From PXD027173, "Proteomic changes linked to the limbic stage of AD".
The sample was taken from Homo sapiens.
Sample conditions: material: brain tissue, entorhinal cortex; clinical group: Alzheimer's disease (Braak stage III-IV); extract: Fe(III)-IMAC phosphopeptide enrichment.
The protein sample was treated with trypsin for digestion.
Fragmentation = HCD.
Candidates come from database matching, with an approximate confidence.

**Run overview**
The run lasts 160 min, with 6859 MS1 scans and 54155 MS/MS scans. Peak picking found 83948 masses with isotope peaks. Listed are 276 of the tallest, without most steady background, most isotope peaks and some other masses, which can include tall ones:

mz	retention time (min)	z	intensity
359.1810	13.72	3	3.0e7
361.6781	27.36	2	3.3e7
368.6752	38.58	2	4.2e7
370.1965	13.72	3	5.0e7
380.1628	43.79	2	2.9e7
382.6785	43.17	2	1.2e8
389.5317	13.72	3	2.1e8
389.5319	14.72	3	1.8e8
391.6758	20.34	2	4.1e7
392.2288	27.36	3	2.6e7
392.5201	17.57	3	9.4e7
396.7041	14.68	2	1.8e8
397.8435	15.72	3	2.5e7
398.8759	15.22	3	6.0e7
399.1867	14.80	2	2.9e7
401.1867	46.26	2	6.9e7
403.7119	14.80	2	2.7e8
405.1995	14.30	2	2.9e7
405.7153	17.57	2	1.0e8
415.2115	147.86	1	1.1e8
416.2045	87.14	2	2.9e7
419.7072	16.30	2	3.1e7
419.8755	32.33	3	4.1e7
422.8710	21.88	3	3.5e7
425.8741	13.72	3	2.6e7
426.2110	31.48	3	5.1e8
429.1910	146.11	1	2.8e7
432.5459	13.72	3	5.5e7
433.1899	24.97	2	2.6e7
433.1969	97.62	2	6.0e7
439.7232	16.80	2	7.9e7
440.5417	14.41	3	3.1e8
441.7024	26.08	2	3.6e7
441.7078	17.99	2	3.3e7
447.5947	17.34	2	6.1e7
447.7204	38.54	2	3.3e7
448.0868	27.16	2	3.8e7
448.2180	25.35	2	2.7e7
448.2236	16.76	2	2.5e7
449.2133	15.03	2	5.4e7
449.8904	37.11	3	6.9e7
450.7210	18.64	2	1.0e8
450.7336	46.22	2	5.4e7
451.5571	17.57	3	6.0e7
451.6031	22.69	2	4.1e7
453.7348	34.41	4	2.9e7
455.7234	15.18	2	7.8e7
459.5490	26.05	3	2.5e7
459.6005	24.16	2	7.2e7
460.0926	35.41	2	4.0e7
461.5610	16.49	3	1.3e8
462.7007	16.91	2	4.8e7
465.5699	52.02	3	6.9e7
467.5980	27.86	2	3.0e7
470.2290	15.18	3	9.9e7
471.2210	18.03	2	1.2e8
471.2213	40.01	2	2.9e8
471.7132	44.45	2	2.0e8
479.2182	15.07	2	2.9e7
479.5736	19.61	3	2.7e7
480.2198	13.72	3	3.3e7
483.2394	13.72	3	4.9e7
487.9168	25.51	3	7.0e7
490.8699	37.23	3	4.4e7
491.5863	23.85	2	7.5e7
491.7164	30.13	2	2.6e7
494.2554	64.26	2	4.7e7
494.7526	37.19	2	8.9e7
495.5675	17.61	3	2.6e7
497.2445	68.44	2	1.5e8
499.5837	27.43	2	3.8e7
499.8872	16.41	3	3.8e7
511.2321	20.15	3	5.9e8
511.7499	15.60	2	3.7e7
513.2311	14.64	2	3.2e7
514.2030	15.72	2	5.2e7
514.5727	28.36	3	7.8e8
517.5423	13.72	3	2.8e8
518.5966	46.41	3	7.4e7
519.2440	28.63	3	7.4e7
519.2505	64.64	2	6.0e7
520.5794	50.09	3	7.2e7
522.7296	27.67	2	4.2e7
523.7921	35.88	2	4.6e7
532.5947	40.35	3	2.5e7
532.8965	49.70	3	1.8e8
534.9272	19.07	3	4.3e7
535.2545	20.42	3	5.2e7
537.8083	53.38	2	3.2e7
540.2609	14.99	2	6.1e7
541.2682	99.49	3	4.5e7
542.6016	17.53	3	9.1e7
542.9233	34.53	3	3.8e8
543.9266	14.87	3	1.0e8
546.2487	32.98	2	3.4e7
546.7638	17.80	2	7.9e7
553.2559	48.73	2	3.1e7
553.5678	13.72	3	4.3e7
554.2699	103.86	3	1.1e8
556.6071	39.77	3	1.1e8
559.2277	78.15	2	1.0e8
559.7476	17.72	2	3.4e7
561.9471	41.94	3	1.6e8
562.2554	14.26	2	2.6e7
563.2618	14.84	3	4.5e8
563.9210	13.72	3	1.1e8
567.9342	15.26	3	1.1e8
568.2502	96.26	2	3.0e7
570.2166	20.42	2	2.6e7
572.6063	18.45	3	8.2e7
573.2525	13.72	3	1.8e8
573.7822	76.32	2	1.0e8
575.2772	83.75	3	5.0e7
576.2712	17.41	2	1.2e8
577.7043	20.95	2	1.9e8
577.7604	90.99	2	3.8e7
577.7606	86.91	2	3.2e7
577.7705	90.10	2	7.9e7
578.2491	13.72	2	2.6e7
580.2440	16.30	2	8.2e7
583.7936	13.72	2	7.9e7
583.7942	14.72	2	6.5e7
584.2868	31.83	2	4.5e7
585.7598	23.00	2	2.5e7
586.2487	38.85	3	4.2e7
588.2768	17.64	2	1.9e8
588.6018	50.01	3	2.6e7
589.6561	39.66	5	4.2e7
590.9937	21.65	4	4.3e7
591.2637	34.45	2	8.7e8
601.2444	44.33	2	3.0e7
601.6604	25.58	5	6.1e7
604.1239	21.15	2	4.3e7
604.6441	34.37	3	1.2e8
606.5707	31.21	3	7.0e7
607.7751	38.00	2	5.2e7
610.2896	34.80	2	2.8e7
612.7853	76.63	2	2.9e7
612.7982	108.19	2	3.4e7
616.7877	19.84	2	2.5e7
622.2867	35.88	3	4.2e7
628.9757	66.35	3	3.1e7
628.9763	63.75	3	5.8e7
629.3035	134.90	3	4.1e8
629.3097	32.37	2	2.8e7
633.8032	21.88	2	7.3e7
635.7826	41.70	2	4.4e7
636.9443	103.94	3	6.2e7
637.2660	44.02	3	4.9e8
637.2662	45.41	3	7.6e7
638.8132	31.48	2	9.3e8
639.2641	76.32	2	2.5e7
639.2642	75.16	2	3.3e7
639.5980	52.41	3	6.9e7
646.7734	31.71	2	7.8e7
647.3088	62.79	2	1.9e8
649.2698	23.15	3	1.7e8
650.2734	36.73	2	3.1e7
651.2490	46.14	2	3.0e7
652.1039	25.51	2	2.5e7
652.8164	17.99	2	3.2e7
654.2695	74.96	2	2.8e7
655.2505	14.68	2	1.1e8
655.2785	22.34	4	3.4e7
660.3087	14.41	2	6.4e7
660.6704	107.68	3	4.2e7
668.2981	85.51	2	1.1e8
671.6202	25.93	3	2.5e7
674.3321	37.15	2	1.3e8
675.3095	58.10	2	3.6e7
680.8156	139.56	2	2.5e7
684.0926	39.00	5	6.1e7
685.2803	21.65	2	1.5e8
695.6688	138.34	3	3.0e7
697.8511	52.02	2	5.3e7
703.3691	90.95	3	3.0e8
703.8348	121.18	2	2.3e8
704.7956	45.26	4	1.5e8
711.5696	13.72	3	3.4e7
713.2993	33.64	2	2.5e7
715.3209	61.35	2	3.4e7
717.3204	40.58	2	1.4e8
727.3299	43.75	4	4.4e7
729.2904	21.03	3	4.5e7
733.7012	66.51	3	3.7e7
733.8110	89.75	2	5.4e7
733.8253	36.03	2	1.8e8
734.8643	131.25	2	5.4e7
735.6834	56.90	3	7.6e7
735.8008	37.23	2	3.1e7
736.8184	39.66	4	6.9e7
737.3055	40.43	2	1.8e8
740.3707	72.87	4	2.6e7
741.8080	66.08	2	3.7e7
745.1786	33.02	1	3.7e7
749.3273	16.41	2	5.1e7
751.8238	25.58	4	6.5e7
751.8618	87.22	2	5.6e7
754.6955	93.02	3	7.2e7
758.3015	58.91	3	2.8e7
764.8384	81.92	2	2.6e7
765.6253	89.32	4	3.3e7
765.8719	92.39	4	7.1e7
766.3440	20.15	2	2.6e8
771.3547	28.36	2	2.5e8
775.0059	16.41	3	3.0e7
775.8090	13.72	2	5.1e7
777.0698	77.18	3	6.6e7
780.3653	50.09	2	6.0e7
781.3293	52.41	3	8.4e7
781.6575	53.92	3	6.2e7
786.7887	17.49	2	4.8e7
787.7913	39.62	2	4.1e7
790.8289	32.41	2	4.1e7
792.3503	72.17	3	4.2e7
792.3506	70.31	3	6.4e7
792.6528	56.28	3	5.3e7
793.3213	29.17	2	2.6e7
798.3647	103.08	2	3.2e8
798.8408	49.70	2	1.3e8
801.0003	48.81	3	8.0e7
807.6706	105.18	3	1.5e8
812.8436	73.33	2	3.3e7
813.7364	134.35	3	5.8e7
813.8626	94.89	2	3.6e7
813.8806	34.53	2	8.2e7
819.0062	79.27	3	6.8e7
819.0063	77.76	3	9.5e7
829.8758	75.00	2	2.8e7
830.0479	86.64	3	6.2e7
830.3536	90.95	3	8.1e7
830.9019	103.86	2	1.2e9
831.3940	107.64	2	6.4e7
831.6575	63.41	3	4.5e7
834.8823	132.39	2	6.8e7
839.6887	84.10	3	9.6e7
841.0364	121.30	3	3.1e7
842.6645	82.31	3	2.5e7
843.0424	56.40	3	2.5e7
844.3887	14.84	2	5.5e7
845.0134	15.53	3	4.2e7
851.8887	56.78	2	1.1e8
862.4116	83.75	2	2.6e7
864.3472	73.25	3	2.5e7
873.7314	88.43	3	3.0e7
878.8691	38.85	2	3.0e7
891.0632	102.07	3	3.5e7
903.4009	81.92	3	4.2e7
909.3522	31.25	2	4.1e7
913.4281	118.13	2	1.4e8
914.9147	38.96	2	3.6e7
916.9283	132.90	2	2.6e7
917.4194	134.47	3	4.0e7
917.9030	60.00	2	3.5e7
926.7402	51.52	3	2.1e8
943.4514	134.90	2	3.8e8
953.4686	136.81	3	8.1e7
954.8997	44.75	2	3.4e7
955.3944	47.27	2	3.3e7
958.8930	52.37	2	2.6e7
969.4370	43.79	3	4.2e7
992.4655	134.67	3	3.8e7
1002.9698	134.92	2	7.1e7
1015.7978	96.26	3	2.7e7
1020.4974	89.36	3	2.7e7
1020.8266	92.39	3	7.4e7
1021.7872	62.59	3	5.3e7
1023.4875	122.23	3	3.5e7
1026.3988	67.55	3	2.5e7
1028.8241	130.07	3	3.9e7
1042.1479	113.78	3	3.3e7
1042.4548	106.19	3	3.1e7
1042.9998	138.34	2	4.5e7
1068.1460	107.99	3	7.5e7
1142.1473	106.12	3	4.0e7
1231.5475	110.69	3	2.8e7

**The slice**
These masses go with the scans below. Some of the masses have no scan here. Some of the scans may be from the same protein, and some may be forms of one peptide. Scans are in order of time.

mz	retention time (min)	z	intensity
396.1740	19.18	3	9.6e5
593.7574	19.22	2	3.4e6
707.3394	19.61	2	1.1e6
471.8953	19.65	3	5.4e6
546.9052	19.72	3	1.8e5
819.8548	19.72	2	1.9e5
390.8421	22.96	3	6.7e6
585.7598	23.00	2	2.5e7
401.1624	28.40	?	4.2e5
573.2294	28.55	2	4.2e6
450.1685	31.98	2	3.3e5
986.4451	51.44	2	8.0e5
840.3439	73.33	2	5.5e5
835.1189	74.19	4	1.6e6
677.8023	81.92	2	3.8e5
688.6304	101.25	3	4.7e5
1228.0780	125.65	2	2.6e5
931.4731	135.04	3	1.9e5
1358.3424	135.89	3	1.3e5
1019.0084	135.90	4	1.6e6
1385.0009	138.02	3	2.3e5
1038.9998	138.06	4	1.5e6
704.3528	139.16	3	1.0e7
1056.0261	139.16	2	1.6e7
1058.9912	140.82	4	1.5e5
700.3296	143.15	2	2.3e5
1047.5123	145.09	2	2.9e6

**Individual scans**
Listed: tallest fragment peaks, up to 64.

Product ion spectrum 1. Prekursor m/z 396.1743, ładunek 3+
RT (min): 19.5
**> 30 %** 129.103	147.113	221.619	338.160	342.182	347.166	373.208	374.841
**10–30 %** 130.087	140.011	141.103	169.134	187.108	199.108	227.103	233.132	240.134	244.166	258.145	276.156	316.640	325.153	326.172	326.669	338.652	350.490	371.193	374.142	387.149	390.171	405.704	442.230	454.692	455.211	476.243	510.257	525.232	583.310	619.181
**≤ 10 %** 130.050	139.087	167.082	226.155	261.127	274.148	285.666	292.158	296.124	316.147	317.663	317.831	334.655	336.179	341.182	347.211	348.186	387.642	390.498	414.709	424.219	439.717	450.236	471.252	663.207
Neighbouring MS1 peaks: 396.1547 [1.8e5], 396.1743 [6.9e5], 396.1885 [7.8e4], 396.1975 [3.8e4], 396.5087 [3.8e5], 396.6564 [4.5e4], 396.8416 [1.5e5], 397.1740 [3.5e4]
Putative peptide: M(ox)LEEKS(ph)PEK
Assignment confidence: confident, 99%
Protein: Microtubule-associated protein 1A (MAP1A, P78559)
Peak labels: parent-CH4SO³⁺ = 374.841, y1-H2O = 129.103, y3 = 373.208, y4-H3PO4²⁺ = 221.619, y1 = 147.113, y7-H2O²⁺ = 454.692, y1-NH3 = 130.087, a2 = 233.132, b3 = 390.171, b5-CH4SO = 583.310, y4-H3PO4 = 442.230, y3²⁺ = 187.108, y2-H2O = 258.145, y2 = 276.156, b3-CH4SO = 326.172, b4-CH4SO = 455.211, y8-H3PO4²⁺ = 471.252, b2 = 261.127, y7-H3PO4²⁺ = 414.709, y5²⁺ = 334.655, parent-NH3³⁺ = 390.498, y5-H3PO4²⁺ = 285.666

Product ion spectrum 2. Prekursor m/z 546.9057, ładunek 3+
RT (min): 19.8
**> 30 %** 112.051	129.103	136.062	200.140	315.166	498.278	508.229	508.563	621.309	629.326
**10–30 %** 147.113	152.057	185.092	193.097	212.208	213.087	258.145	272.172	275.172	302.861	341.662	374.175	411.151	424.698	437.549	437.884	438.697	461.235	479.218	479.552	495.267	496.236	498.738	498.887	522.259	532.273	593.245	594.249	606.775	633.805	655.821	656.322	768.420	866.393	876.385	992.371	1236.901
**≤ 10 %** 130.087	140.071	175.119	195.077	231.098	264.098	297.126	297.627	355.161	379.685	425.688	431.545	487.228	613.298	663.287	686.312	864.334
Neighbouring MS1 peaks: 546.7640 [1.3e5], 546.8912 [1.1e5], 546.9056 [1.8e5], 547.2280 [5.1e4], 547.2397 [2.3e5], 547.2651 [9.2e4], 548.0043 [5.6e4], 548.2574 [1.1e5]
Putative peptide: ETS(ph)PTREEPAGEQK
Assignment confidence: confident, 99%
Protein: Microtubule-associated protein 1A (MAP1A, P78559)
Peak labels: y6 = 629.326, y6²⁺ = 315.166, y1-H2O = 129.103, y11²⁺ = 621.309, y12-H3PO4²⁺ 13C = 656.322, y5 = 532.273, y4 = 461.235, y2 = 275.172, y12-H3PO4²⁺ = 655.821, y1 = 147.113, b2-H2O = 213.087, y9²⁺ = 522.259, y2-NH3 = 258.145, b8-H2O = 992.371, b2 = 231.098, y1-NH3 = 130.087, EPAG internal = 355.161, y7²⁺ = 379.685, PTREE internal = 613.298

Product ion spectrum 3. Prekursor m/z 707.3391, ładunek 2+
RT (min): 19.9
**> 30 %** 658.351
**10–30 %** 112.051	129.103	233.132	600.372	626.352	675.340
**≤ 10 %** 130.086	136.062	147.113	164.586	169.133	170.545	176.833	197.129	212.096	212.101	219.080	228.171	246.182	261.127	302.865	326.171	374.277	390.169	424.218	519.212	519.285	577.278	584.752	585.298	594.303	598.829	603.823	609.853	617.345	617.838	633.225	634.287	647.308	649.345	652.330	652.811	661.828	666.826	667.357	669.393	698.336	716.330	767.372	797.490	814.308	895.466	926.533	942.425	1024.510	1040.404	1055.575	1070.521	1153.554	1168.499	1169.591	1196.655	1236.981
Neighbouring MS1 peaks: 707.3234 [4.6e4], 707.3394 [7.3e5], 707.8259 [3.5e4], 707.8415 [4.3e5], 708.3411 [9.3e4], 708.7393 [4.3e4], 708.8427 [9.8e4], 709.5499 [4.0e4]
Compared with scan 1, this peptide measures about 227.16 Da heavier. Recurring here: that scan's b2, b3 and y1. Moved by the same mass: that scan's y3 to 600.372 (y5 here).
Putative peptide: M(ox)LEEKS(ph)PEKVK
Assignment confidence: confident, 99%
Protein: Microtubule-associated protein 1A (MAP1A, P78559)
Peak labels: parent-H3PO4²⁺ = 658.351, parent-CH4SO²⁺ = 675.340, a2 = 233.132, y1-H2O = 129.103, y5 = 600.372, b2 = 261.127, y2 = 246.182, parent-H2O²⁺ = 698.336, b10-H3PO4²⁺ = 585.298, b10²⁺ = 634.287, y6-H3PO4 = 669.393, y1 = 147.113, b3 = 390.169, b6-H3PO4 = 716.330, b4 = 519.212, y3 = 374.277, y6 = 767.372, y9-H3PO4 = 1055.575, y8-H3PO4 = 926.533, y7 = 895.466, y9 = 1153.554, b5 = 647.308, b9 = 1168.499, b9²⁺ = 584.752, b2-CH4SO = 197.129, y8 = 1024.510, y1-NH3 = 130.086, y7-H3PO4 = 797.490, b9-H3PO4 = 1070.521, b8 = 1040.404, b10-H3PO4 = 1169.591, b8-H3PO4 = 942.425, y2-H2O = 228.171, y9²⁺ = 577.278, b6 = 814.308, b3-CH4SO = 326.171

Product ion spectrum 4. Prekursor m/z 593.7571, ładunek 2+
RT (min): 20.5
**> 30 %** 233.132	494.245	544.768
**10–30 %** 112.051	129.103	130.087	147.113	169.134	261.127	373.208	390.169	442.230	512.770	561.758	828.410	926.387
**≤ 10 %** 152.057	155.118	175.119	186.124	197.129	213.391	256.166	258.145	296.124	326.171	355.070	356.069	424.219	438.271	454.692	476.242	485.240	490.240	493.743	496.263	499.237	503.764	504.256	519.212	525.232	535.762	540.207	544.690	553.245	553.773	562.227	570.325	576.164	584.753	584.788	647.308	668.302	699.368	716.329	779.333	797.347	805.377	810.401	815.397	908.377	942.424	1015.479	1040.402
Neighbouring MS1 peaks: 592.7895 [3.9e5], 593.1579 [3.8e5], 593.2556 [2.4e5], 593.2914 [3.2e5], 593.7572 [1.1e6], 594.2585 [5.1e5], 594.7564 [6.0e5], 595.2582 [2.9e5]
The same neutral mass as scan 1, at another charge. The peaks in common include that scan's b2, b3, y1 and y3.
Putative peptide: M(ox)LEEKS(ph)PEK
Assignment confidence: confident, 99%
Protein: Microtubule-associated protein 1A (MAP1A, P78559)
Peak labels: parent-H3PO4²⁺ = 544.768, a2 = 233.132, parent-CH4SO²⁺ = 561.758, y1-H2O = 129.103, y4-H3PO4 = 442.230, y3 = 373.208, b2 = 261.127, y1 = 147.113, y7-H3PO4 = 828.410, y7 = 926.387, b3 = 390.169, y1-NH3 = 130.087, y7-H2O = 908.377, b6-H3PO4 = 716.329, y6-H3PO4 = 699.368, b4 = 519.212, y6 = 797.347, b5 = 647.308, b2-CH4SO = 197.129, y5-H3PO4 = 570.325, b8-H3PO4 = 942.424, y6-H2O = 779.333, y5 = 668.302, y2-H2O = 258.145, b8 = 1040.402, y4 = 540.207, b3-CH4SO = 326.171, y7-H2O²⁺ = 454.692, parent-H2O²⁺ = 584.753

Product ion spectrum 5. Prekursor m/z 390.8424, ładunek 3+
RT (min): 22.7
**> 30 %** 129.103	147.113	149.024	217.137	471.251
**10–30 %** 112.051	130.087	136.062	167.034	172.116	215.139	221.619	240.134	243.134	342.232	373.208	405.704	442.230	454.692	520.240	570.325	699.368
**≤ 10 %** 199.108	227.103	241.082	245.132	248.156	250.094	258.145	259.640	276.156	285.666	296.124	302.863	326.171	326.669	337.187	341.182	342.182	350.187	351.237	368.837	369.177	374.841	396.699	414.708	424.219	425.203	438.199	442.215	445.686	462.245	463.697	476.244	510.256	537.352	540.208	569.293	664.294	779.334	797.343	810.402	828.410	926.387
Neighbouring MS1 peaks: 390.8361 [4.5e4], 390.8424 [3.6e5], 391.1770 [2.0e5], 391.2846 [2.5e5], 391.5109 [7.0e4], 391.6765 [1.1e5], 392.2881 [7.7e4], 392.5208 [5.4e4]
Against scan 4, the neutral mass is about 15.99 Da lighter. Recurring here: scan 4's y1, y3, y4, y6 and y7. Moved by the same mass: that scan's b2 to 245.132.
Putative peptide: MLEEKS(ph)PEK
Assignment confidence: confident, 99%
Protein: Microtubule-associated protein 1A (MAP1A, P78559)
Peak labels: a2 = 217.137, y1-H2O = 129.103, y1 = 147.113, y8-H3PO4²⁺ = 471.251, y3 = 373.208, y4-H3PO4 = 442.230, LE-CO internal = 215.139, y8²⁺ = 520.240, y7-H2O²⁺ = 454.692, y1-NH3 = 130.087, LE internal = 243.134, y4-H3PO4²⁺ = 221.619, y6-H3PO4 = 699.368, y5-H3PO4 = 570.325, y2-H2O = 258.145, b2 = 245.132, y7²⁺ = 463.697, y6 = 797.343, y7-H3PO4²⁺ = 414.708, PE internal = 227.103, y6-H3PO4²⁺ = 350.187, y7-H3PO4 = 828.410, y6-H2O = 779.334, y5-H3PO4²⁺ = 285.666, y4 = 540.208, y7 = 926.387, y2 = 276.156, PE-CO internal = 199.108

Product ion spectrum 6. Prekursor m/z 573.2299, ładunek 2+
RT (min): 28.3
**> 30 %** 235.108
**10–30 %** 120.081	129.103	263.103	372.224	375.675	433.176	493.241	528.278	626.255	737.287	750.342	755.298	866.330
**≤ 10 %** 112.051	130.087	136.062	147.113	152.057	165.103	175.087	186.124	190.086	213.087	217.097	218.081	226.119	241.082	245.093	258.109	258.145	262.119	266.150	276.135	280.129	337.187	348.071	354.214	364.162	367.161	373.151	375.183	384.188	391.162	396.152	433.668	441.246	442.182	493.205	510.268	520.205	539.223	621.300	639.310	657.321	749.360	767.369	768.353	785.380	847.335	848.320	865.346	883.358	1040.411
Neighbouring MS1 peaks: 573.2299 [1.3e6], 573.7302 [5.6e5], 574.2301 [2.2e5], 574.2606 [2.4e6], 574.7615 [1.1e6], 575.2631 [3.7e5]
Putative peptide: DFQESS(ph)PQK
Assignment confidence: confident, 99%
Protein: Microtubule-associated protein 1A (MAP1A, P78559)
Peak labels: a2 = 235.108, y7-NH3 = 866.330, y3 = 372.224, b2 = 263.103, imm. F = 120.081, y7-H2O²⁺ = 433.176, y6-H2O = 737.287, y6 = 755.298, y5-H3PO4 = 528.278, y5 = 626.255, y1-H2O = 129.103, y1 = 147.113, y7-H2O = 865.346, y6-H3PO4 = 657.321, b3 = 391.162, y4-H3PO4 = 441.246, QE internal = 258.109, y1-NH3 = 130.087, b2-H2O = 245.093, PQ internal = 226.119, y4 = 539.223, b4 = 520.205, FQ internal = 276.135, y7²⁺ = 442.182, y2-NH3 = 258.145, y7 = 883.358, y7-H3PO4 = 785.380, b3-H2O = 373.151, y7-NH3²⁺ = 433.668, y3-H2O = 354.214

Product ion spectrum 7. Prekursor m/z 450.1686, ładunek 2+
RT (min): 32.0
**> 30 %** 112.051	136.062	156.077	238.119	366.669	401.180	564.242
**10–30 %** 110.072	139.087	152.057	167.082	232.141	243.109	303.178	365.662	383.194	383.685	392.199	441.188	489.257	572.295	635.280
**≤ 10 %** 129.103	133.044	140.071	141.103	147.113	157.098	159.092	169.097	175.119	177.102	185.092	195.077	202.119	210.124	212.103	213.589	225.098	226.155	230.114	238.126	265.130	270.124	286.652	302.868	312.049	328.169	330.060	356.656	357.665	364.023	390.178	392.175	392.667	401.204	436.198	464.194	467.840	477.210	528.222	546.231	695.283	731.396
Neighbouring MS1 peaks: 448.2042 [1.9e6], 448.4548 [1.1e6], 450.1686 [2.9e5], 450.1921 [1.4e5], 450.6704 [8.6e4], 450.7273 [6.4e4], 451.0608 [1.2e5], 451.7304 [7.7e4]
Putative peptide: S(ph)PASSFSH
Assignment confidence: confident, 99%
Protein: Microtubule-associated protein 1A (MAP1A, P78559)
Peak labels: b3-H3PO4 = 238.119, y5 = 564.242, parent-H3PO4²⁺ = 401.180, y1 = 156.077, y7²⁺ = 366.669, b2-H3PO4 = 167.082, y6 = 635.280, imm. H = 110.072, y2 = 243.109, y4 = 477.210, y5-H2O = 546.231, PA internal = 169.097, PA-CO internal = 141.103, y2-H2O = 225.098, y3 = 390.178, y7-H2O²⁺ = 357.665

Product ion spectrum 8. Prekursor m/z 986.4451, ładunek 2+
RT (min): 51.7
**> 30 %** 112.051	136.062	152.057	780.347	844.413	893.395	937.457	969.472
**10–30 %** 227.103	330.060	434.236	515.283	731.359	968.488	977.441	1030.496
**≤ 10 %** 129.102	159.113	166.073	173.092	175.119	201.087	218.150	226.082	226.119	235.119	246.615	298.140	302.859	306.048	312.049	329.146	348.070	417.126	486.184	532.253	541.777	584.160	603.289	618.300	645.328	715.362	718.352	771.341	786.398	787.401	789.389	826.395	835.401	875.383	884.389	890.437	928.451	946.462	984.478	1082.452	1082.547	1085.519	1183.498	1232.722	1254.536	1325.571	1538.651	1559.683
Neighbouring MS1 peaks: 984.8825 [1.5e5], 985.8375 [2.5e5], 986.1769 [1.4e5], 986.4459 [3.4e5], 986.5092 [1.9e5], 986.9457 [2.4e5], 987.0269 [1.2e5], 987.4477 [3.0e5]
Putative peptide: SVPEPHAATAS(ph)PPTDGTTR
Assignment confidence: confident, 99%
Protein: Microtubule-associated protein 1A (MAP1A, P78559)
Peak labels: y8 = 844.413, parent-H3PO4²⁺ = 937.457, y17²⁺ = 893.395, y15²⁺ = 780.347, b11-H3PO4 = 1030.496, y15-H3PO4²⁺ = 731.359, y4 = 434.236, parent-H2O²⁺ = 977.441, PE internal = 227.103, y17-H2O²⁺ = 884.389, y15-H2O²⁺ = 771.341, y12 = 1254.536, y11 = 1183.498, b15 = 1538.651, PH internal = 235.119, y13 = 1325.571, b8 = 789.389, y15 = 1559.683, AT internal = 173.092, b7 = 718.352, a2 = 159.113, b9 = 890.437, y10 = 1082.452, PEPHAA internal = 603.289, PEPHA internal = 532.253, y10-H3PO4 = 984.478, y11-H3PO4 = 1085.519, y1 = 175.119

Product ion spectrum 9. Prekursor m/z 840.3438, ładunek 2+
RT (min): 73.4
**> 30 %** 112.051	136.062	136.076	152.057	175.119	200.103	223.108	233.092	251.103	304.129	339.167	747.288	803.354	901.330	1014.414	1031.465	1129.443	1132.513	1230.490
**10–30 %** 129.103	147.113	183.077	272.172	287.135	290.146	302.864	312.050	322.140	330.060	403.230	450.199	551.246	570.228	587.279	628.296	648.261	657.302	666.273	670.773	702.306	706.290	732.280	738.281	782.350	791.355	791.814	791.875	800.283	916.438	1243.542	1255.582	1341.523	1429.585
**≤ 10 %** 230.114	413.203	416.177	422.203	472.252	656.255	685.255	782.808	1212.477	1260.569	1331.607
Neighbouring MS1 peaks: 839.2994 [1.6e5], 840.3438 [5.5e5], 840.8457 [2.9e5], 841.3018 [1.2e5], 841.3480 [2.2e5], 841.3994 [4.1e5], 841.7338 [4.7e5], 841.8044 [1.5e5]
Putative peptide: YSAQTDITDDS(ph)LDR
Assignment confidence: confident, 99%
Protein: Microtubule-associated protein 1A (MAP1A, P78559)
Peak labels: y7 = 901.330, y10 = 1230.490, y10-H3PO4 = 1132.513, y7-H3PO4 = 803.354, imm. Y = 136.076, b3-H2O = 304.129, b2 = 251.103, y9-H3PO4 = 1031.465, y9 = 1129.443, b2-H2O = 233.092, AQ internal = 200.103, a2 = 223.108, y1 = 175.119, y8 = 1014.414, y6 = 800.283, y8-H3PO4 = 916.438, y6-H3PO4 = 702.306, y5-H3PO4 = 587.279, SAQ internal = 287.135, b4 = 450.199, y11-NH3 = 1341.523, y12-H2O²⁺ = 706.290, y11-H2O²⁺ = 670.773, parent-H3PO4²⁺ = 791.355, b6 = 666.273, y2 = 290.146, y12 = 1429.585, y4 = 570.228, b6-H2O = 648.261, y3 = 403.230, b5 = 551.246, b3 = 322.140, y12-H3PO4 = 1331.607, a4 = 422.203, y10-H2O = 1212.477, y5 = 685.255, y4-H3PO4 = 472.252, AQTD internal = 416.177, QT internal = 230.114, y11-H3PO4 = 1260.569

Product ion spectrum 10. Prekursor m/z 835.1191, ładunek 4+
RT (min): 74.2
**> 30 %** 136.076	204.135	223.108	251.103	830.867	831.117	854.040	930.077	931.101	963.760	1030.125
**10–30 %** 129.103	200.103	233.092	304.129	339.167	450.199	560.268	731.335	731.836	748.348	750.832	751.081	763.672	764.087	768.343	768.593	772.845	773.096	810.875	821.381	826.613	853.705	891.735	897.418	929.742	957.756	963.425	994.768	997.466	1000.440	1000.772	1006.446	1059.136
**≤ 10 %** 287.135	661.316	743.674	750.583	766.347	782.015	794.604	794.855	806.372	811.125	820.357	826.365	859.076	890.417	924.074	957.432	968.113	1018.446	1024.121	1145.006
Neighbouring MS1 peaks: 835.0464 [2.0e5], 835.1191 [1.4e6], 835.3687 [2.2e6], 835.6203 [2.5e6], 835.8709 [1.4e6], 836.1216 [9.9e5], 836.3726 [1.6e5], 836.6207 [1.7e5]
Putative peptide: YSAQTDITDDSLDRKSPASS(ph)FSHSTPSGN(deam)GK
Assignment confidence: leaning, 70%
Protein: Microtubule-associated protein 1A (MAP1A, P78559), if the peptide is right
Peak labels: imm. Y = 136.076, parent-NH3⁴⁺ 13C = 831.117, b2 = 251.103, a2 = 223.108, y2 = 204.135, parent-NH3⁴⁺ = 830.867, b3-H2O = 304.129, b2-H2O = 233.092, y6 = 560.268, b4 = 450.199, y27³⁺ = 963.425, y24³⁺ = 853.705, y8 = 748.348, y1-H2O = 129.103, y26³⁺ = 929.742, y7 = 661.316, SAQ internal = 287.135

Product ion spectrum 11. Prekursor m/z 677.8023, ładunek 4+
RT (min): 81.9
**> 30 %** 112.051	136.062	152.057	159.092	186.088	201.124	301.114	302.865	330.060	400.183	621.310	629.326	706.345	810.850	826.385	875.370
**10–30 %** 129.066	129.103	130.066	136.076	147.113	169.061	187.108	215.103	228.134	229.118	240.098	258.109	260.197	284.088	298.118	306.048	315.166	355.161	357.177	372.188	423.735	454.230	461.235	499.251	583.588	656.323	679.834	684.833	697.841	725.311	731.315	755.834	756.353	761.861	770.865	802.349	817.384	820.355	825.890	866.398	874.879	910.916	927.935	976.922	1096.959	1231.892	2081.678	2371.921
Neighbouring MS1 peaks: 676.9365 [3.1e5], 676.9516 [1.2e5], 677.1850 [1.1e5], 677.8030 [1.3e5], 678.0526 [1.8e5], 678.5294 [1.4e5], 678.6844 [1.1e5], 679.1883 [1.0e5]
Against scan 2, this peptide measures about 1069.48 Da heavier. Shared peaks include that scan's y1, y4, y6, y6²⁺ and y11²⁺.
Putative peptide: GQDVVQEWQETS(ph)PTREEPAGEQK
Assignment confidence: fairly confident, 85%
Runners-up: GQDVVQEWQET(ph)SPTREEPAGEQK, doubtful, 15%
Protein: Microtubule-associated protein 1A (MAP1A, P78559)
Peak labels for the first candidate: imm. W = 159.092, y15-NH3²⁺ = 875.370, y14-H2O²⁺ = 810.850, b2 = 186.088, b3 = 301.114, y11²⁺ = 621.310, y6 = 629.326, b4 = 400.183, y13-H3PO4²⁺ = 706.345, AG internal = 129.066, b2-NH3 = 169.061, b5 = 499.251, y16²⁺ = 976.922, b7 = 756.353, y1 = 147.113, QE internal = 258.109, VQ internal = 228.134, y14-H3PO4²⁺ = 770.865, DV-CO internal = 187.108, DV internal = 215.103, y18-NH3²⁺ = 1096.959, y1-H2O = 129.103, VQE internal = 357.177, EPAG internal = 355.161, b3-NH3 = 284.088, a4 = 372.188, y15-H2O²⁺ = 874.879, y4 = 461.235, y6²⁺ = 315.166, QE-H2O internal = 240.098, y16-H3PO4²⁺ = 927.935

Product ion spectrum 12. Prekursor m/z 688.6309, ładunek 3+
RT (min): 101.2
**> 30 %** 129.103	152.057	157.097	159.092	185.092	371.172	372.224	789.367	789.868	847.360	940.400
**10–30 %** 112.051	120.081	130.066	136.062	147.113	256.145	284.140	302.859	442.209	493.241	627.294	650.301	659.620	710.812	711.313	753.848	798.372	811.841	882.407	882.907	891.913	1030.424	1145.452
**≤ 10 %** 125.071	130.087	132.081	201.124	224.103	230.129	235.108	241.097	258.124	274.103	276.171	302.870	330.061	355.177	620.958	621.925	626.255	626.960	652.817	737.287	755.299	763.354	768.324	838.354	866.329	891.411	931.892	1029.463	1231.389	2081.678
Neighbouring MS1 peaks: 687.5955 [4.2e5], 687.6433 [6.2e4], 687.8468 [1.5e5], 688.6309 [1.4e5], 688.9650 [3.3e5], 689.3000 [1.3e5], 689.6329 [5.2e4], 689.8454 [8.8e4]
Against scan 6, this peptide measures about 918.43 Da heavier. Recurring here: that scan's y1, y3, y5 and y6.
Putative peptide: SPWASDFKDFQESS(ph)PQK
Assignment confidence: fairly confident, 85%
Runners-up: SPWASDFKDFQES(ph)SPQK, doubtful, 15%
Protein: Microtubule-associated protein 1A (MAP1A, P78559)
Peak labels for the first candidate: imm. W = 159.092, a2 = 157.097, b2 = 185.092, y1-H2O = 129.103, y14²⁺ = 847.360, b3 = 371.172, y3 = 372.224, y15²⁺ = 940.400, y13²⁺ = 811.841, y1 = 147.113, y16³⁺ = 659.620, PW internal = 284.140, b4 = 442.209, y11²⁺ 13C = 711.313, imm. F = 120.081, PW-CO internal = 256.145, y9 = 1145.452, y15-H3PO4²⁺ 13C = 891.913, y11²⁺ = 710.812, y14-H3PO4²⁺ = 798.372, y8 = 1030.424, y12²⁺ = 768.324, y14-H2O²⁺ = 838.354, y7-NH3 = 866.329, WA-CO internal = 230.129, y5 = 626.255, y6 = 755.299, WA internal = 258.124, y1-NH3 = 130.087, y6-H2O = 737.287, FK internal = 276.171, y15-H3PO4²⁺ = 891.411, ASD internal = 274.103, PWA internal = 355.177, y15-NH3²⁺ = 931.892

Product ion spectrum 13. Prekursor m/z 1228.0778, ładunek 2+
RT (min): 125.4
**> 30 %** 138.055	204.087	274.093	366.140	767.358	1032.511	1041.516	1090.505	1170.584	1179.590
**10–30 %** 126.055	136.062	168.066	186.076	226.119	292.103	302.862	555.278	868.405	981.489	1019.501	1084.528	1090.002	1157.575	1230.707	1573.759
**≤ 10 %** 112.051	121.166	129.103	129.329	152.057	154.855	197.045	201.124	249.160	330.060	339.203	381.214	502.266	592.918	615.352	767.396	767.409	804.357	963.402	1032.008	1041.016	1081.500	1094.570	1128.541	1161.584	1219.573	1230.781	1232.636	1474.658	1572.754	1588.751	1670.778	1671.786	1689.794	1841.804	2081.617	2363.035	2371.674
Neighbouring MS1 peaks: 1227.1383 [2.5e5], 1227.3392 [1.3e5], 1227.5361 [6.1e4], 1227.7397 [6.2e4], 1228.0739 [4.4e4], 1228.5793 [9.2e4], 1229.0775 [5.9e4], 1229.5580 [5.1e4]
Putative peptide: YLPGAITS(ph)PDEHILTPDSSFSK
Assignment confidence: tentative, 55%
Runners-up: YLPGAIT(ph)SPDEHILTPDSSFSK, doubtful, 35%
Protein: Microtubule-associated protein 1A (MAP1A, P78559)
Peak labels for the first candidate: y7 = 767.358, y20²⁺ = 1090.002, y5 = 555.278, y9 = 981.489, y8 = 868.405, parent-NH3²⁺ = 1219.573, b6 = 615.352, b15-H2O 13C = 1671.786, b5 = 502.266, y3 = 381.214, y10 = 1094.570, y20-H3PO4²⁺ = 1041.016, y14 = 1572.754, b13 = 1474.658, y1-H2O = 129.103, a2 = 249.160, b15-H2O = 1670.778

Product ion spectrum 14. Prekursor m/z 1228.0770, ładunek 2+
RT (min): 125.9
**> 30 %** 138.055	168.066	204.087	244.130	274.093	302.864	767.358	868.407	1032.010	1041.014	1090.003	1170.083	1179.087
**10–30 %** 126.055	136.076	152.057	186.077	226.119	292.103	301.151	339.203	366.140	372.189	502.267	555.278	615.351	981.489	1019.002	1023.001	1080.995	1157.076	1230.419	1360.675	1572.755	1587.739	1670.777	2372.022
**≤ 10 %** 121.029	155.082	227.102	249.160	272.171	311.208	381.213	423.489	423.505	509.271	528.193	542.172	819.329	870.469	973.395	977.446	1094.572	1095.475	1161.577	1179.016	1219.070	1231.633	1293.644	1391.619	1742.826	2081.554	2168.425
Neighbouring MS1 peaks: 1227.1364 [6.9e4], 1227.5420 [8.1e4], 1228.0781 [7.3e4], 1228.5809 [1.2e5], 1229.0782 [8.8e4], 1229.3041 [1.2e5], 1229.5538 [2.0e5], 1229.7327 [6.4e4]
Putative peptide: YLPGAITS(ph)PDEHILTPDSSFSK
Assignment confidence: leaning, 70%
Runners-up: YLPGAIT(ph)SPDEHILTPDSSFSK, doubtful, 30%
Protein: Microtubule-associated protein 1A (MAP1A, P78559)
Peak labels for the first candidate: y20²⁺ = 1090.003, y7 = 767.358, y20-H3PO4²⁺ = 1041.014, parent-H3PO4²⁺ = 1179.087, y8 = 868.407, y5 = 555.278, y14 = 1572.755, y9 = 981.489, PGA internal = 226.119, LPGA internal = 339.203, b14 = 1587.739, b6 = 615.351, y12 = 1360.675, b15-H2O = 1670.777, b5 = 502.267, imm. Y = 136.076, y20-H2O²⁺ = 1080.995, y17²⁺ = 977.446, y10 = 1094.572, y3 = 381.213, parent-H2O²⁺ = 1219.070, y11 = 1231.633, a2 = 249.160, y16-H3PO4 = 1742.826, b10 = 1095.475

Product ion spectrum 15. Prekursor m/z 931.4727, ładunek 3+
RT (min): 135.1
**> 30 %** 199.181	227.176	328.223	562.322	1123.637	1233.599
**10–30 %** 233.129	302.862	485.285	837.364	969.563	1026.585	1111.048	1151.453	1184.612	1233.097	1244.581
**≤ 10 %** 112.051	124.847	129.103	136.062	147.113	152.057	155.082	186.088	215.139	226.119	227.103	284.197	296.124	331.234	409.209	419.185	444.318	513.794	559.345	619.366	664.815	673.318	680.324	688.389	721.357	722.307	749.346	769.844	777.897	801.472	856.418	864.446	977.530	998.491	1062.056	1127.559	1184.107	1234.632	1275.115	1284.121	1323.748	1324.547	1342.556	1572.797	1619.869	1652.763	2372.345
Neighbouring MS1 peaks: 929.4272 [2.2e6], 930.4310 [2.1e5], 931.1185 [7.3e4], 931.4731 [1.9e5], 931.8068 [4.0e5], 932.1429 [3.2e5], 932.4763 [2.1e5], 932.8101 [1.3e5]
Putative peptide: ILTPDSSFSKS(ph)PESLPGPALEDIAIK
Assignment confidence: tentative, 55%
Runners-up: ILTPDS(ph)SFSKSPESLPGPALEDIAIK, doubtful, 10%; ILTPDSS(ph)FSKSPESLPGPALEDIAIK, doubtful, 10%; ILTPDSSFS(ph)KSPESLPGPALEDIAIK, doubtful, 10%
Protein: Microtubule-associated protein 1A (MAP1A, P78559)
Peak labels for the first candidate: y11 = 1123.637, y11²⁺ = 562.322, b2 = 227.176, y23²⁺ 13C = 1233.599, a2 = 199.181, b3 = 328.223, y9²⁺ = 485.285, y23²⁺ = 1233.097, y10 = 1026.585, y9 = 969.563, y1-H2O = 129.103, LT internal = 215.139, b14-H2O²⁺ = 769.844, PE internal = 227.103, y6 = 688.389, y1 = 147.113, y4 = 444.318, y23-H3PO4²⁺ = 1184.107, y7 = 801.472, GPA internal = 226.119, y5 = 559.345, y10²⁺ = 513.794, y3 = 331.234, y24-H3PO4²⁺ = 1234.632, y24-NH3²⁺ = 1275.115, PG internal = 155.082, y13 = 1323.748

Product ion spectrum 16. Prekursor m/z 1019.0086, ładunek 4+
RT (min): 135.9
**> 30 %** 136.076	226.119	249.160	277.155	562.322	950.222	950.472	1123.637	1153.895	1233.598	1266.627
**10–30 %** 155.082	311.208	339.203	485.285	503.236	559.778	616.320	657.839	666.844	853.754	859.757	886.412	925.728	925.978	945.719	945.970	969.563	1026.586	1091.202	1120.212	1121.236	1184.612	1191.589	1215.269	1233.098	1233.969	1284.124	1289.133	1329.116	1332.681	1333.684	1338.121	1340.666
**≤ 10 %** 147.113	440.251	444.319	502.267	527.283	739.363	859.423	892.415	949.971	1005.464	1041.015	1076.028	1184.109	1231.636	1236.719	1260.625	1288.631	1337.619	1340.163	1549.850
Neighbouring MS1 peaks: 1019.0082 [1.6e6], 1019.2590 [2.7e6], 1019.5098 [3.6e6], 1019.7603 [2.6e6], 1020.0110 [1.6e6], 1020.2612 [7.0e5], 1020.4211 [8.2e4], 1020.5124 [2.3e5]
Putative peptide: YLPGAITSPDEHILTPDSSFSKS(ph)PESLPGPALEDIAIK
Assignment confidence: tentative, 40%
Runners-up: YLPGAITSPDEHILTPDSS(ph)FSKSPESLPGPALEDIAIK, doubtful, 15%; YLPGAITSPDEHILTPDS(ph)SFSKSPESLPGPALEDIAIK, doubtful, 15%; YLPGAITSPDEHILTPDSSFS(ph)KSPESLPGPALEDIAIK, doubtful, 10%
Protein: Microtubule-associated protein 1A (MAP1A, P78559)
Peak labels for the first candidate: y11 = 1123.637, a2 = 249.160, y11²⁺ = 562.322, y23²⁺ 13C = 1233.598, imm. Y = 136.076, b2 = 277.155, PGA internal = 226.119, LPGA internal = 339.203, y23²⁺ = 1233.098, y25²⁺ 13C = 1340.666, y23-H3PO4²⁺ 13C = 1184.612, y9 = 969.563, y9²⁺ = 485.285, y10 = 1026.586, y15 = 1549.850, b5 = 502.267, PGAIT internal = 440.251, y4 = 444.319, y36⁴⁺ = 949.971, y23-H3PO4²⁺ = 1184.109, PGAITS internal = 527.283, y25²⁺ = 1340.163, y1 = 147.113, y12 = 1236.719

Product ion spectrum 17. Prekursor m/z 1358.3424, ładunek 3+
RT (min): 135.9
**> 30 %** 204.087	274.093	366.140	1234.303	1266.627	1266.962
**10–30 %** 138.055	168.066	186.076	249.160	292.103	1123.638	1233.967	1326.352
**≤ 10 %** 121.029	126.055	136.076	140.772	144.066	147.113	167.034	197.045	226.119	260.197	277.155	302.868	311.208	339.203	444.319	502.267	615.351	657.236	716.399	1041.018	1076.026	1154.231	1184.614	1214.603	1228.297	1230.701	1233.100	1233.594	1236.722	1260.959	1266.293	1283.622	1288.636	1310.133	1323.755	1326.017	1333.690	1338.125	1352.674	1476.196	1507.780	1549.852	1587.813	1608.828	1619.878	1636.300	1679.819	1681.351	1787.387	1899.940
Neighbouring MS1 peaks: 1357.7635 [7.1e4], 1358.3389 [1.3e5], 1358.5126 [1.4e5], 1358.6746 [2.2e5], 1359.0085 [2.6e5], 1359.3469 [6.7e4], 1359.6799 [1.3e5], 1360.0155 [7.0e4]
Putative peptide: YLPGAITSPDEHILTPDSSFSKS(ph)PESLPGPALEDIAIK
Assignment confidence: tentative, 50%
Runners-up: YLPGAITSPDEHILTPDSSFS(ph)KSPESLPGPALEDIAIK, doubtful, 15%; YLPGAITSPDEHILTPDSS(ph)FSKSPESLPGPALEDIAIK, doubtful, 10%; YLPGAITSPDEHILTPDS(ph)SFSKSPESLPGPALEDIAIK, doubtful, 10%
Protein: Microtubule-associated protein 1A (MAP1A, P78559)
Peak labels for the first candidate: y11 = 1123.638, a2 = 249.160, imm. Y = 136.076, y15 = 1549.852, b5 = 502.267, b6 = 615.351, y23²⁺ 13C = 1233.594, b2 = 277.155, y4 = 444.319, b15 = 1608.828, y36³⁺ = 1266.293, y1 = 147.113, y24²⁺ = 1283.622, parent-NH3³⁺ = 1352.674, b14 = 1507.780, y23²⁺ = 1233.100, y13 = 1323.755, y2 = 260.197, y12 = 1236.722, b7 = 716.399

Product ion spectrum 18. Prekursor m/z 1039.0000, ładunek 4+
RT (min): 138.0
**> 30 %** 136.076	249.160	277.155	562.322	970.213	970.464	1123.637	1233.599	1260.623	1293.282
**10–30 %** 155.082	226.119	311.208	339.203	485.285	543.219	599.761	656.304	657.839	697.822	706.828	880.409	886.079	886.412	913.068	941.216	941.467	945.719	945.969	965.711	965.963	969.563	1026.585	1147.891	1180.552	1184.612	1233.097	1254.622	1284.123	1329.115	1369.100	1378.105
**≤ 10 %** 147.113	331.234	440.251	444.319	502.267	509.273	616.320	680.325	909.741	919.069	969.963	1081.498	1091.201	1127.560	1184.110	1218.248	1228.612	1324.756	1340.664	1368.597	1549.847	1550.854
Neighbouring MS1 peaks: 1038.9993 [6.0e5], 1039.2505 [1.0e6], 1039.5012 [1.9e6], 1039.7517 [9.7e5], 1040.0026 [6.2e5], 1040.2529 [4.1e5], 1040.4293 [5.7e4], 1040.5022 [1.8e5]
Putative peptide: YLPGAITS(ph)PDEHILTPDSSFSKS(ph)PESLPGPALEDIAIK
Assignment confidence: doubtful, 30%
Runners-up: YLPGAITS(ph)PDEHILTPDSS(ph)FSKSPESLPGPALEDIAIK, doubtful, 10%; YLPGAITS(ph)PDEHILTPDS(ph)SFSKSPESLPGPALEDIAIK, doubtful, 10%; YLPGAITS(ph)PDEHILTPDSSFS(ph)KSPESLPGPALEDIAIK, doubtful, 10%
Protein: Microtubule-associated protein 1A (MAP1A, P78559), if the peptide is right
Peak labels for the first candidate: y11 = 1123.637, a2 = 249.160, y11²⁺ = 562.322, imm. Y = 136.076, y23²⁺ 13C = 1233.599, b2 = 277.155, PGA internal = 226.119, y23²⁺ = 1233.097, LPGA internal = 339.203, y23-H3PO4²⁺ 13C = 1184.612, y10 = 1026.585, y9²⁺ = 485.285, y9 = 969.563, b5 = 502.267, y4 = 444.319, y15 13C = 1550.854, y36⁴⁺ = 969.963, y15 = 1549.847, y1 = 147.113, y3 = 331.234, y23-H3PO4²⁺ = 1184.110, PGAIT internal = 440.251

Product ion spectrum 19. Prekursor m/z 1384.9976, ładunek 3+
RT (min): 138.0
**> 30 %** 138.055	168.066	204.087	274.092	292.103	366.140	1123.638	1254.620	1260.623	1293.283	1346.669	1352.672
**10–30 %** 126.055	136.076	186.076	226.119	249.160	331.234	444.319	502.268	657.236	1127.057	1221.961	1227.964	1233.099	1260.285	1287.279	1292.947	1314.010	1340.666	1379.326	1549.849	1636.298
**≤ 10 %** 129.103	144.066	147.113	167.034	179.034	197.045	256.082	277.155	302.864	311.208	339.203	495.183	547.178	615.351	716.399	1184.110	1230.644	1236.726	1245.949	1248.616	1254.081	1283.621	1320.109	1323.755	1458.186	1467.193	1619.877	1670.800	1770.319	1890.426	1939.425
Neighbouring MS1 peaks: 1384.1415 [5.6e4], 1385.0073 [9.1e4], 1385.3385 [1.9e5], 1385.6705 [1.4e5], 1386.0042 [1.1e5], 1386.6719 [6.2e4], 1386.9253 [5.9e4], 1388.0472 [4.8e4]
Putative peptide: YLPGAITS(ph)PDEHILTPDSSFSKS(ph)PESLPGPALEDIAIK
Assignment confidence: tentative, 55%
Runners-up: YLPGAITS(ph)PDEHILTPDSSFS(ph)KSPESLPGPALEDIAIK, doubtful, 10%; YLPGAITS(ph)PDEHILTPDSS(ph)FSKSPESLPGPALEDIAIK, doubtful, 10%; YLPGAITS(ph)PDEHILTPDS(ph)SFSKSPESLPGPALEDIAIK, doubtful, 10%
Protein: Microtubule-associated protein 1A (MAP1A, P78559)
Peak labels for the first candidate: y11 = 1123.638, y23²⁺ = 1233.099, y15 = 1549.849, a2 = 249.160, imm. Y = 136.076, y36³⁺ = 1292.947, parent-NH3³⁺ = 1379.326, y4 = 444.319, y3 = 331.234, y21²⁺ = 1127.057, b5 = 502.268, PGA internal = 226.119, b6 = 615.351, y24²⁺ = 1283.621, LPGA internal = 339.203, y1 = 147.113, y23-H3PO4²⁺ = 1184.110, b2 = 277.155, b15-H2O = 1670.800, y1-H2O = 129.103, y12 = 1236.726, y13 = 1323.755, b7 = 716.399

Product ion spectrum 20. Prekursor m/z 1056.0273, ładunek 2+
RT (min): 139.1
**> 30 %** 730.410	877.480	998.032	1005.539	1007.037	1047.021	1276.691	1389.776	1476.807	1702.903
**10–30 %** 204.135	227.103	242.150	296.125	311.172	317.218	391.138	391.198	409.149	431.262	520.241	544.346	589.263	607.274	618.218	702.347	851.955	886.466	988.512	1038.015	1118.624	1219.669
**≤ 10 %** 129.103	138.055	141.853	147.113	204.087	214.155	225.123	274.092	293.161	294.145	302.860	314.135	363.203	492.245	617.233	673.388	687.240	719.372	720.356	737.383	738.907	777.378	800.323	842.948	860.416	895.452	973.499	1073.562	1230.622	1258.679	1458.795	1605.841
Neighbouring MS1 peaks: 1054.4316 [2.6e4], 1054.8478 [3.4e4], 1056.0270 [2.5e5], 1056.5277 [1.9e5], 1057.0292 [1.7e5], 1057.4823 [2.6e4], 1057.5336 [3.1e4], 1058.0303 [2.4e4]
Putative peptide: QLS(ph)PESLGTLQFGELNLGK
Assignment confidence: confident, 99%
Protein: Microtubule-associated protein 1A (MAP1A, P78559)
Peak labels: y12 = 1276.691, parent-H2O²⁺ = 1047.021, y8 = 877.480, y16 = 1702.903, y7 = 730.410, y14 = 1476.807, parent-H3PO4²⁺ = 1007.037, y9 = 1005.539, y13 = 1389.776, y16²⁺ = 851.955, y17-H3PO4²⁺ = 886.466, y10 = 1118.624, y2 = 204.135, y4 = 431.262, b3 = 409.149, PES-H2O internal = 296.125, y5 = 544.346, y11 = 1219.669, b3-H3PO4 = 311.172, y3 = 317.218, b2 = 242.150, y9-NH3 = 988.512, PE internal = 227.103, b3-H2O = 391.138, b5-NH3 = 618.218, a2 = 214.155, b7-H3PO4 = 737.383, y6 = 673.388, y16-H2O²⁺ = 842.948, PES internal = 314.135, y12-H2O = 1258.679, y1-H2O = 129.103, y14²⁺ = 738.907, b2-NH3 = 225.123, y1 = 147.113, b9-H3PO4 = 895.452, b5-H2O = 617.233, y15 = 1605.841, y14-H2O = 1458.795

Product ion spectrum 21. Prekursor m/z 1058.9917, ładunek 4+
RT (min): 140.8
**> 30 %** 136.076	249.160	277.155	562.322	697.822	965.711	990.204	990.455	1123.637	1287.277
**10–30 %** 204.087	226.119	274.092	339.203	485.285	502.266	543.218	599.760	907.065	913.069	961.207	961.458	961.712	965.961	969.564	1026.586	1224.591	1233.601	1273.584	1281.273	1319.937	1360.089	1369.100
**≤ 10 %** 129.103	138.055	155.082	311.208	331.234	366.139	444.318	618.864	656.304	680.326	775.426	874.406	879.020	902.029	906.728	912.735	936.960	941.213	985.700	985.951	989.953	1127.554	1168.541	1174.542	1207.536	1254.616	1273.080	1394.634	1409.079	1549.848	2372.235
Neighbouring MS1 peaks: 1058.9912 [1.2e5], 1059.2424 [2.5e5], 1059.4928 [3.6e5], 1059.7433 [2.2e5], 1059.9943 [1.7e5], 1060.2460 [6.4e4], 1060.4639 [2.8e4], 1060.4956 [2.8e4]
Putative peptide: YLPGAITS(ph)PDEHILTPDSS(ph)FSKS(ph)PESLPGPALEDIAIK
Assignment confidence: doubtful, 10%
Runners-up: YLPGAITS(ph)PDEHILTPDSSFS(ph)KS(ph)PESLPGPALEDIAIK, doubtful, 10%; YLPGAITS(ph)PDEHILTPDS(ph)SFSKS(ph)PESLPGPALEDIAIK, doubtful, 10%; YLPGAITS(ph)PDEHILT(ph)PDSSFSKS(ph)PESLPGPALEDIAIK, doubtful, 5%
Protein: Microtubule-associated protein 1A (MAP1A, P78559), if the peptide is right
Peak labels for the first candidate: y11 = 1123.637, y11²⁺ = 562.322, a2 = 249.160, imm. Y = 136.076, b2 = 277.155, PGA internal = 226.119, y9²⁺ = 485.285, LPGA internal = 339.203, y10 = 1026.586, y9 = 969.564, y23²⁺ 13C = 1273.584, b5 = 502.266, y4 = 444.318, y15 = 1549.848, y1-H2O = 129.103, y36⁴⁺ = 989.953, y15²⁺ = 775.426, y23²⁺ = 1273.080, y3 = 331.234, y12²⁺ = 618.864

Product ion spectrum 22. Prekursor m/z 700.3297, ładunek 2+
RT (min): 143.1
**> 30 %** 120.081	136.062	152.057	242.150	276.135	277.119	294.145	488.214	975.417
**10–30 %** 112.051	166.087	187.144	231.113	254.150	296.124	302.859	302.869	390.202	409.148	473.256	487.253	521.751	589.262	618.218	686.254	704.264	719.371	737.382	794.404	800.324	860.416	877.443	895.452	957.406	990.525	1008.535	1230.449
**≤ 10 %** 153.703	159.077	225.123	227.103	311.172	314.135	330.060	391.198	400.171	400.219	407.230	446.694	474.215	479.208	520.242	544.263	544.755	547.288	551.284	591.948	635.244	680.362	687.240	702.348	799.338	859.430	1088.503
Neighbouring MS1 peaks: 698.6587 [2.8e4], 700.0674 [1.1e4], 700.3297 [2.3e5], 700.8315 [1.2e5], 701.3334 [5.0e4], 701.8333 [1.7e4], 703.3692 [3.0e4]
Against scan 20, this peptide measures about 711.40 Da lighter. The peaks in common include that scan's b2 and b3. Moved by the same mass: scan 20's y8 to 166.087 (y1 here), y9 to 294.145 (y2 here), y10 to 407.230 (y3 here).
Putative peptide: QLS(ph)PESLGTLQF
Assignment confidence: confident, 99%
Protein: Microtubule-associated protein 1A (MAP1A, P78559)
Peak labels: y2-H2O = 276.135, y2-NH3 = 277.119, b2 = 242.150, y2 = 294.145, imm. F = 120.081, b9-H2O = 975.417, y1 = 166.087, b9-H3PO4 = 895.452, b6-H2O = 704.264, b7-H3PO4 = 737.382, b10-H3PO4 = 1008.535, b8-H3PO4 = 794.404, b3 = 409.148, PES-H2O internal = 296.124, y3-NH3 = 390.202, b5-NH3 = 618.218, y3 = 407.230, b5 = 635.244, b2-NH3 = 225.123, b10-H2O = 1088.503, GTLQ internal = 400.219, PES internal = 314.135, PE internal = 227.103, b3-H3PO4 = 311.172, GT internal = 159.077, y5-H2O = 547.288

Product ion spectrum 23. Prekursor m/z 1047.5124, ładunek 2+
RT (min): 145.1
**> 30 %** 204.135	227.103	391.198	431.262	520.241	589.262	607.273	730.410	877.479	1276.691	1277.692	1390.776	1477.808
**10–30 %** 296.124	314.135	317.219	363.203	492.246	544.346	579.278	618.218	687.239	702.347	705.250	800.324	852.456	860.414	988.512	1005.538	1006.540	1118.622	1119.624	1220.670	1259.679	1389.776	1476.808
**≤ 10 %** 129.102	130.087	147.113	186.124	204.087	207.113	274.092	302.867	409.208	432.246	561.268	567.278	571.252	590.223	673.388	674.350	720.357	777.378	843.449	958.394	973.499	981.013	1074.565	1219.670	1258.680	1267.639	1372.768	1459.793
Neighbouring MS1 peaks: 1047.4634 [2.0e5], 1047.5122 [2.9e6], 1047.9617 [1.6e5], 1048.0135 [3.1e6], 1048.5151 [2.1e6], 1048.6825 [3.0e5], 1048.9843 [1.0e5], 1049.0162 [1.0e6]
Relative to scan 20, this peptide measures about 17.03 Da lighter. Shared peaks include that scan's y7, y8, y9, y10, y11, y12, y13 and y14.
Putative peptide: (pyro)-QLS(ph)PESLGTLQFGELNLGK
Assignment confidence: confident, 99%
Protein: Microtubule-associated protein 1A (MAP1A, P78559)
Peak labels: b5-H3PO4 = 520.241, y12 = 1276.691, y2 = 204.135, y8 = 877.479, y7 = 730.410, b4-H3PO4 = 391.198, b6-H3PO4 = 607.273, PE internal = 227.103, y4 = 431.262, b6-H2O = 687.239, b5 = 618.218, y3 = 317.219, y9 13C = 1006.540, y9 = 1005.538, y10 13C = 1119.624, b7-H2O = 800.324, PES-H2O internal = 296.124, y5 = 544.346, y10 = 1118.622, y9-NH3 = 988.512, PES internal = 314.135, y13 = 1389.776, b6 = 705.250, y14 = 1476.808, y11 = 1219.670, y1 = 147.113, b8-H3PO4 = 777.378, y16-NH3²⁺ = 843.449, b7-H3PO4 = 720.357, y1-H2O = 129.102, y14-NH3 = 1459.793, y6 = 673.388, y12-H2O = 1258.680, b2-H2O = 207.113, y2-H2O = 186.124, b9-H2O = 958.394, y1-NH3 = 130.087, a5 = 590.223

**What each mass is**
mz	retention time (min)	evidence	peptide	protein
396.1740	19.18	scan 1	M(ox)LEEKS(ph)PEK	MAP1A
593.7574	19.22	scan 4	M(ox)LEEKS(ph)PEK	MAP1A
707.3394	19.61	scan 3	M(ox)LEEKS(ph)PEKVK	MAP1A
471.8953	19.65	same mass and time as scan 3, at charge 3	M(ox)LEEKS(ph)PEKVK	MAP1A
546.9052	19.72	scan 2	ETS(ph)PTREEPAGEQK	MAP1A
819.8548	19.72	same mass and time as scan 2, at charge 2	ETS(ph)PTREEPAGEQK	MAP1A
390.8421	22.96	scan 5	MLEEKS(ph)PEK	MAP1A
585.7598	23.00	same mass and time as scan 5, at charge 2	MLEEKS(ph)PEK	MAP1A
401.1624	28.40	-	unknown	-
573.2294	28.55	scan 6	DFQESS(ph)PQK	MAP1A
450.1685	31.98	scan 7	S(ph)PASSFSH	MAP1A
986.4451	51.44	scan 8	SVPEPHAATAS(ph)PPTDGTTR	MAP1A
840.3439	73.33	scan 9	YSAQTDITDDS(ph)LDR	MAP1A
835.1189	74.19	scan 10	YSAQTDITDDSLDRKSPASS(ph)FSHSTPSGN(deam)GK (uncertain)	MAP1A, if the peptide is right
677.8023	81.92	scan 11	GQDVVQEWQETS(ph)PTREEPAGEQK (site uncertain)	MAP1A
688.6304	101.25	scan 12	SPWASDFKDFQESS(ph)PQK (site uncertain)	MAP1A
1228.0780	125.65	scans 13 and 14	YLPGAITS(ph)PDEHILTPDSSFSK (site uncertain)	MAP1A
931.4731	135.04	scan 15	ILTPDSSFSKS(ph)PESLPGPALEDIAIK (site uncertain)	MAP1A
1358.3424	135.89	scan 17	YLPGAITSPDEHILTPDSSFSKS(ph)PESLPGPALEDIAIK (site uncertain)	MAP1A
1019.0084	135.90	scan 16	YLPGAITSPDEHILTPDSSFSKS(ph)PESLPGPALEDIAIK (site uncertain)	MAP1A
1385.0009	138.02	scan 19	YLPGAITS(ph)PDEHILTPDSSFSKS(ph)PESLPGPALEDIAIK (site uncertain)	MAP1A
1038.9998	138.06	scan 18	YLPGAITS(ph)PDEHILTPDSSFSKS(ph)PESLPGPALEDIAIK (only a guess)	MAP1A, if the peptide is right
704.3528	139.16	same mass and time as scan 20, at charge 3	QLS(ph)PESLGTLQFGELNLGK	MAP1A
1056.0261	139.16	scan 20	QLS(ph)PESLGTLQFGELNLGK	MAP1A
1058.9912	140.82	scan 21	YLPGAITS(ph)PDEHILTPDSS(ph)FSKS(ph)PESLPGPALEDIAIK (only a guess)	MAP1A, if the peptide is right
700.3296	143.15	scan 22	QLS(ph)PESLGTLQF	MAP1A
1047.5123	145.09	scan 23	(pyro)-QLS(ph)PESLGTLQFGELNLGK	MAP1A

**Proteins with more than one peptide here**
- Scans 1, 2, 3, 4, 5, 6, 7, 8, 9, 11, 12, 13, 14, 15, 16, 17, 19, 20, 22 and 23: 14 peptides of Microtubule-associated protein 1A (MAP1A, P78559). These scans cover residues 1216-1234, 1254-1286, 1288-1295, 1304-1341, 1595-1605, 1643-1665 and 1749-1765 of its 2803 residues. Scans 10, 18 and 21 may belong here too.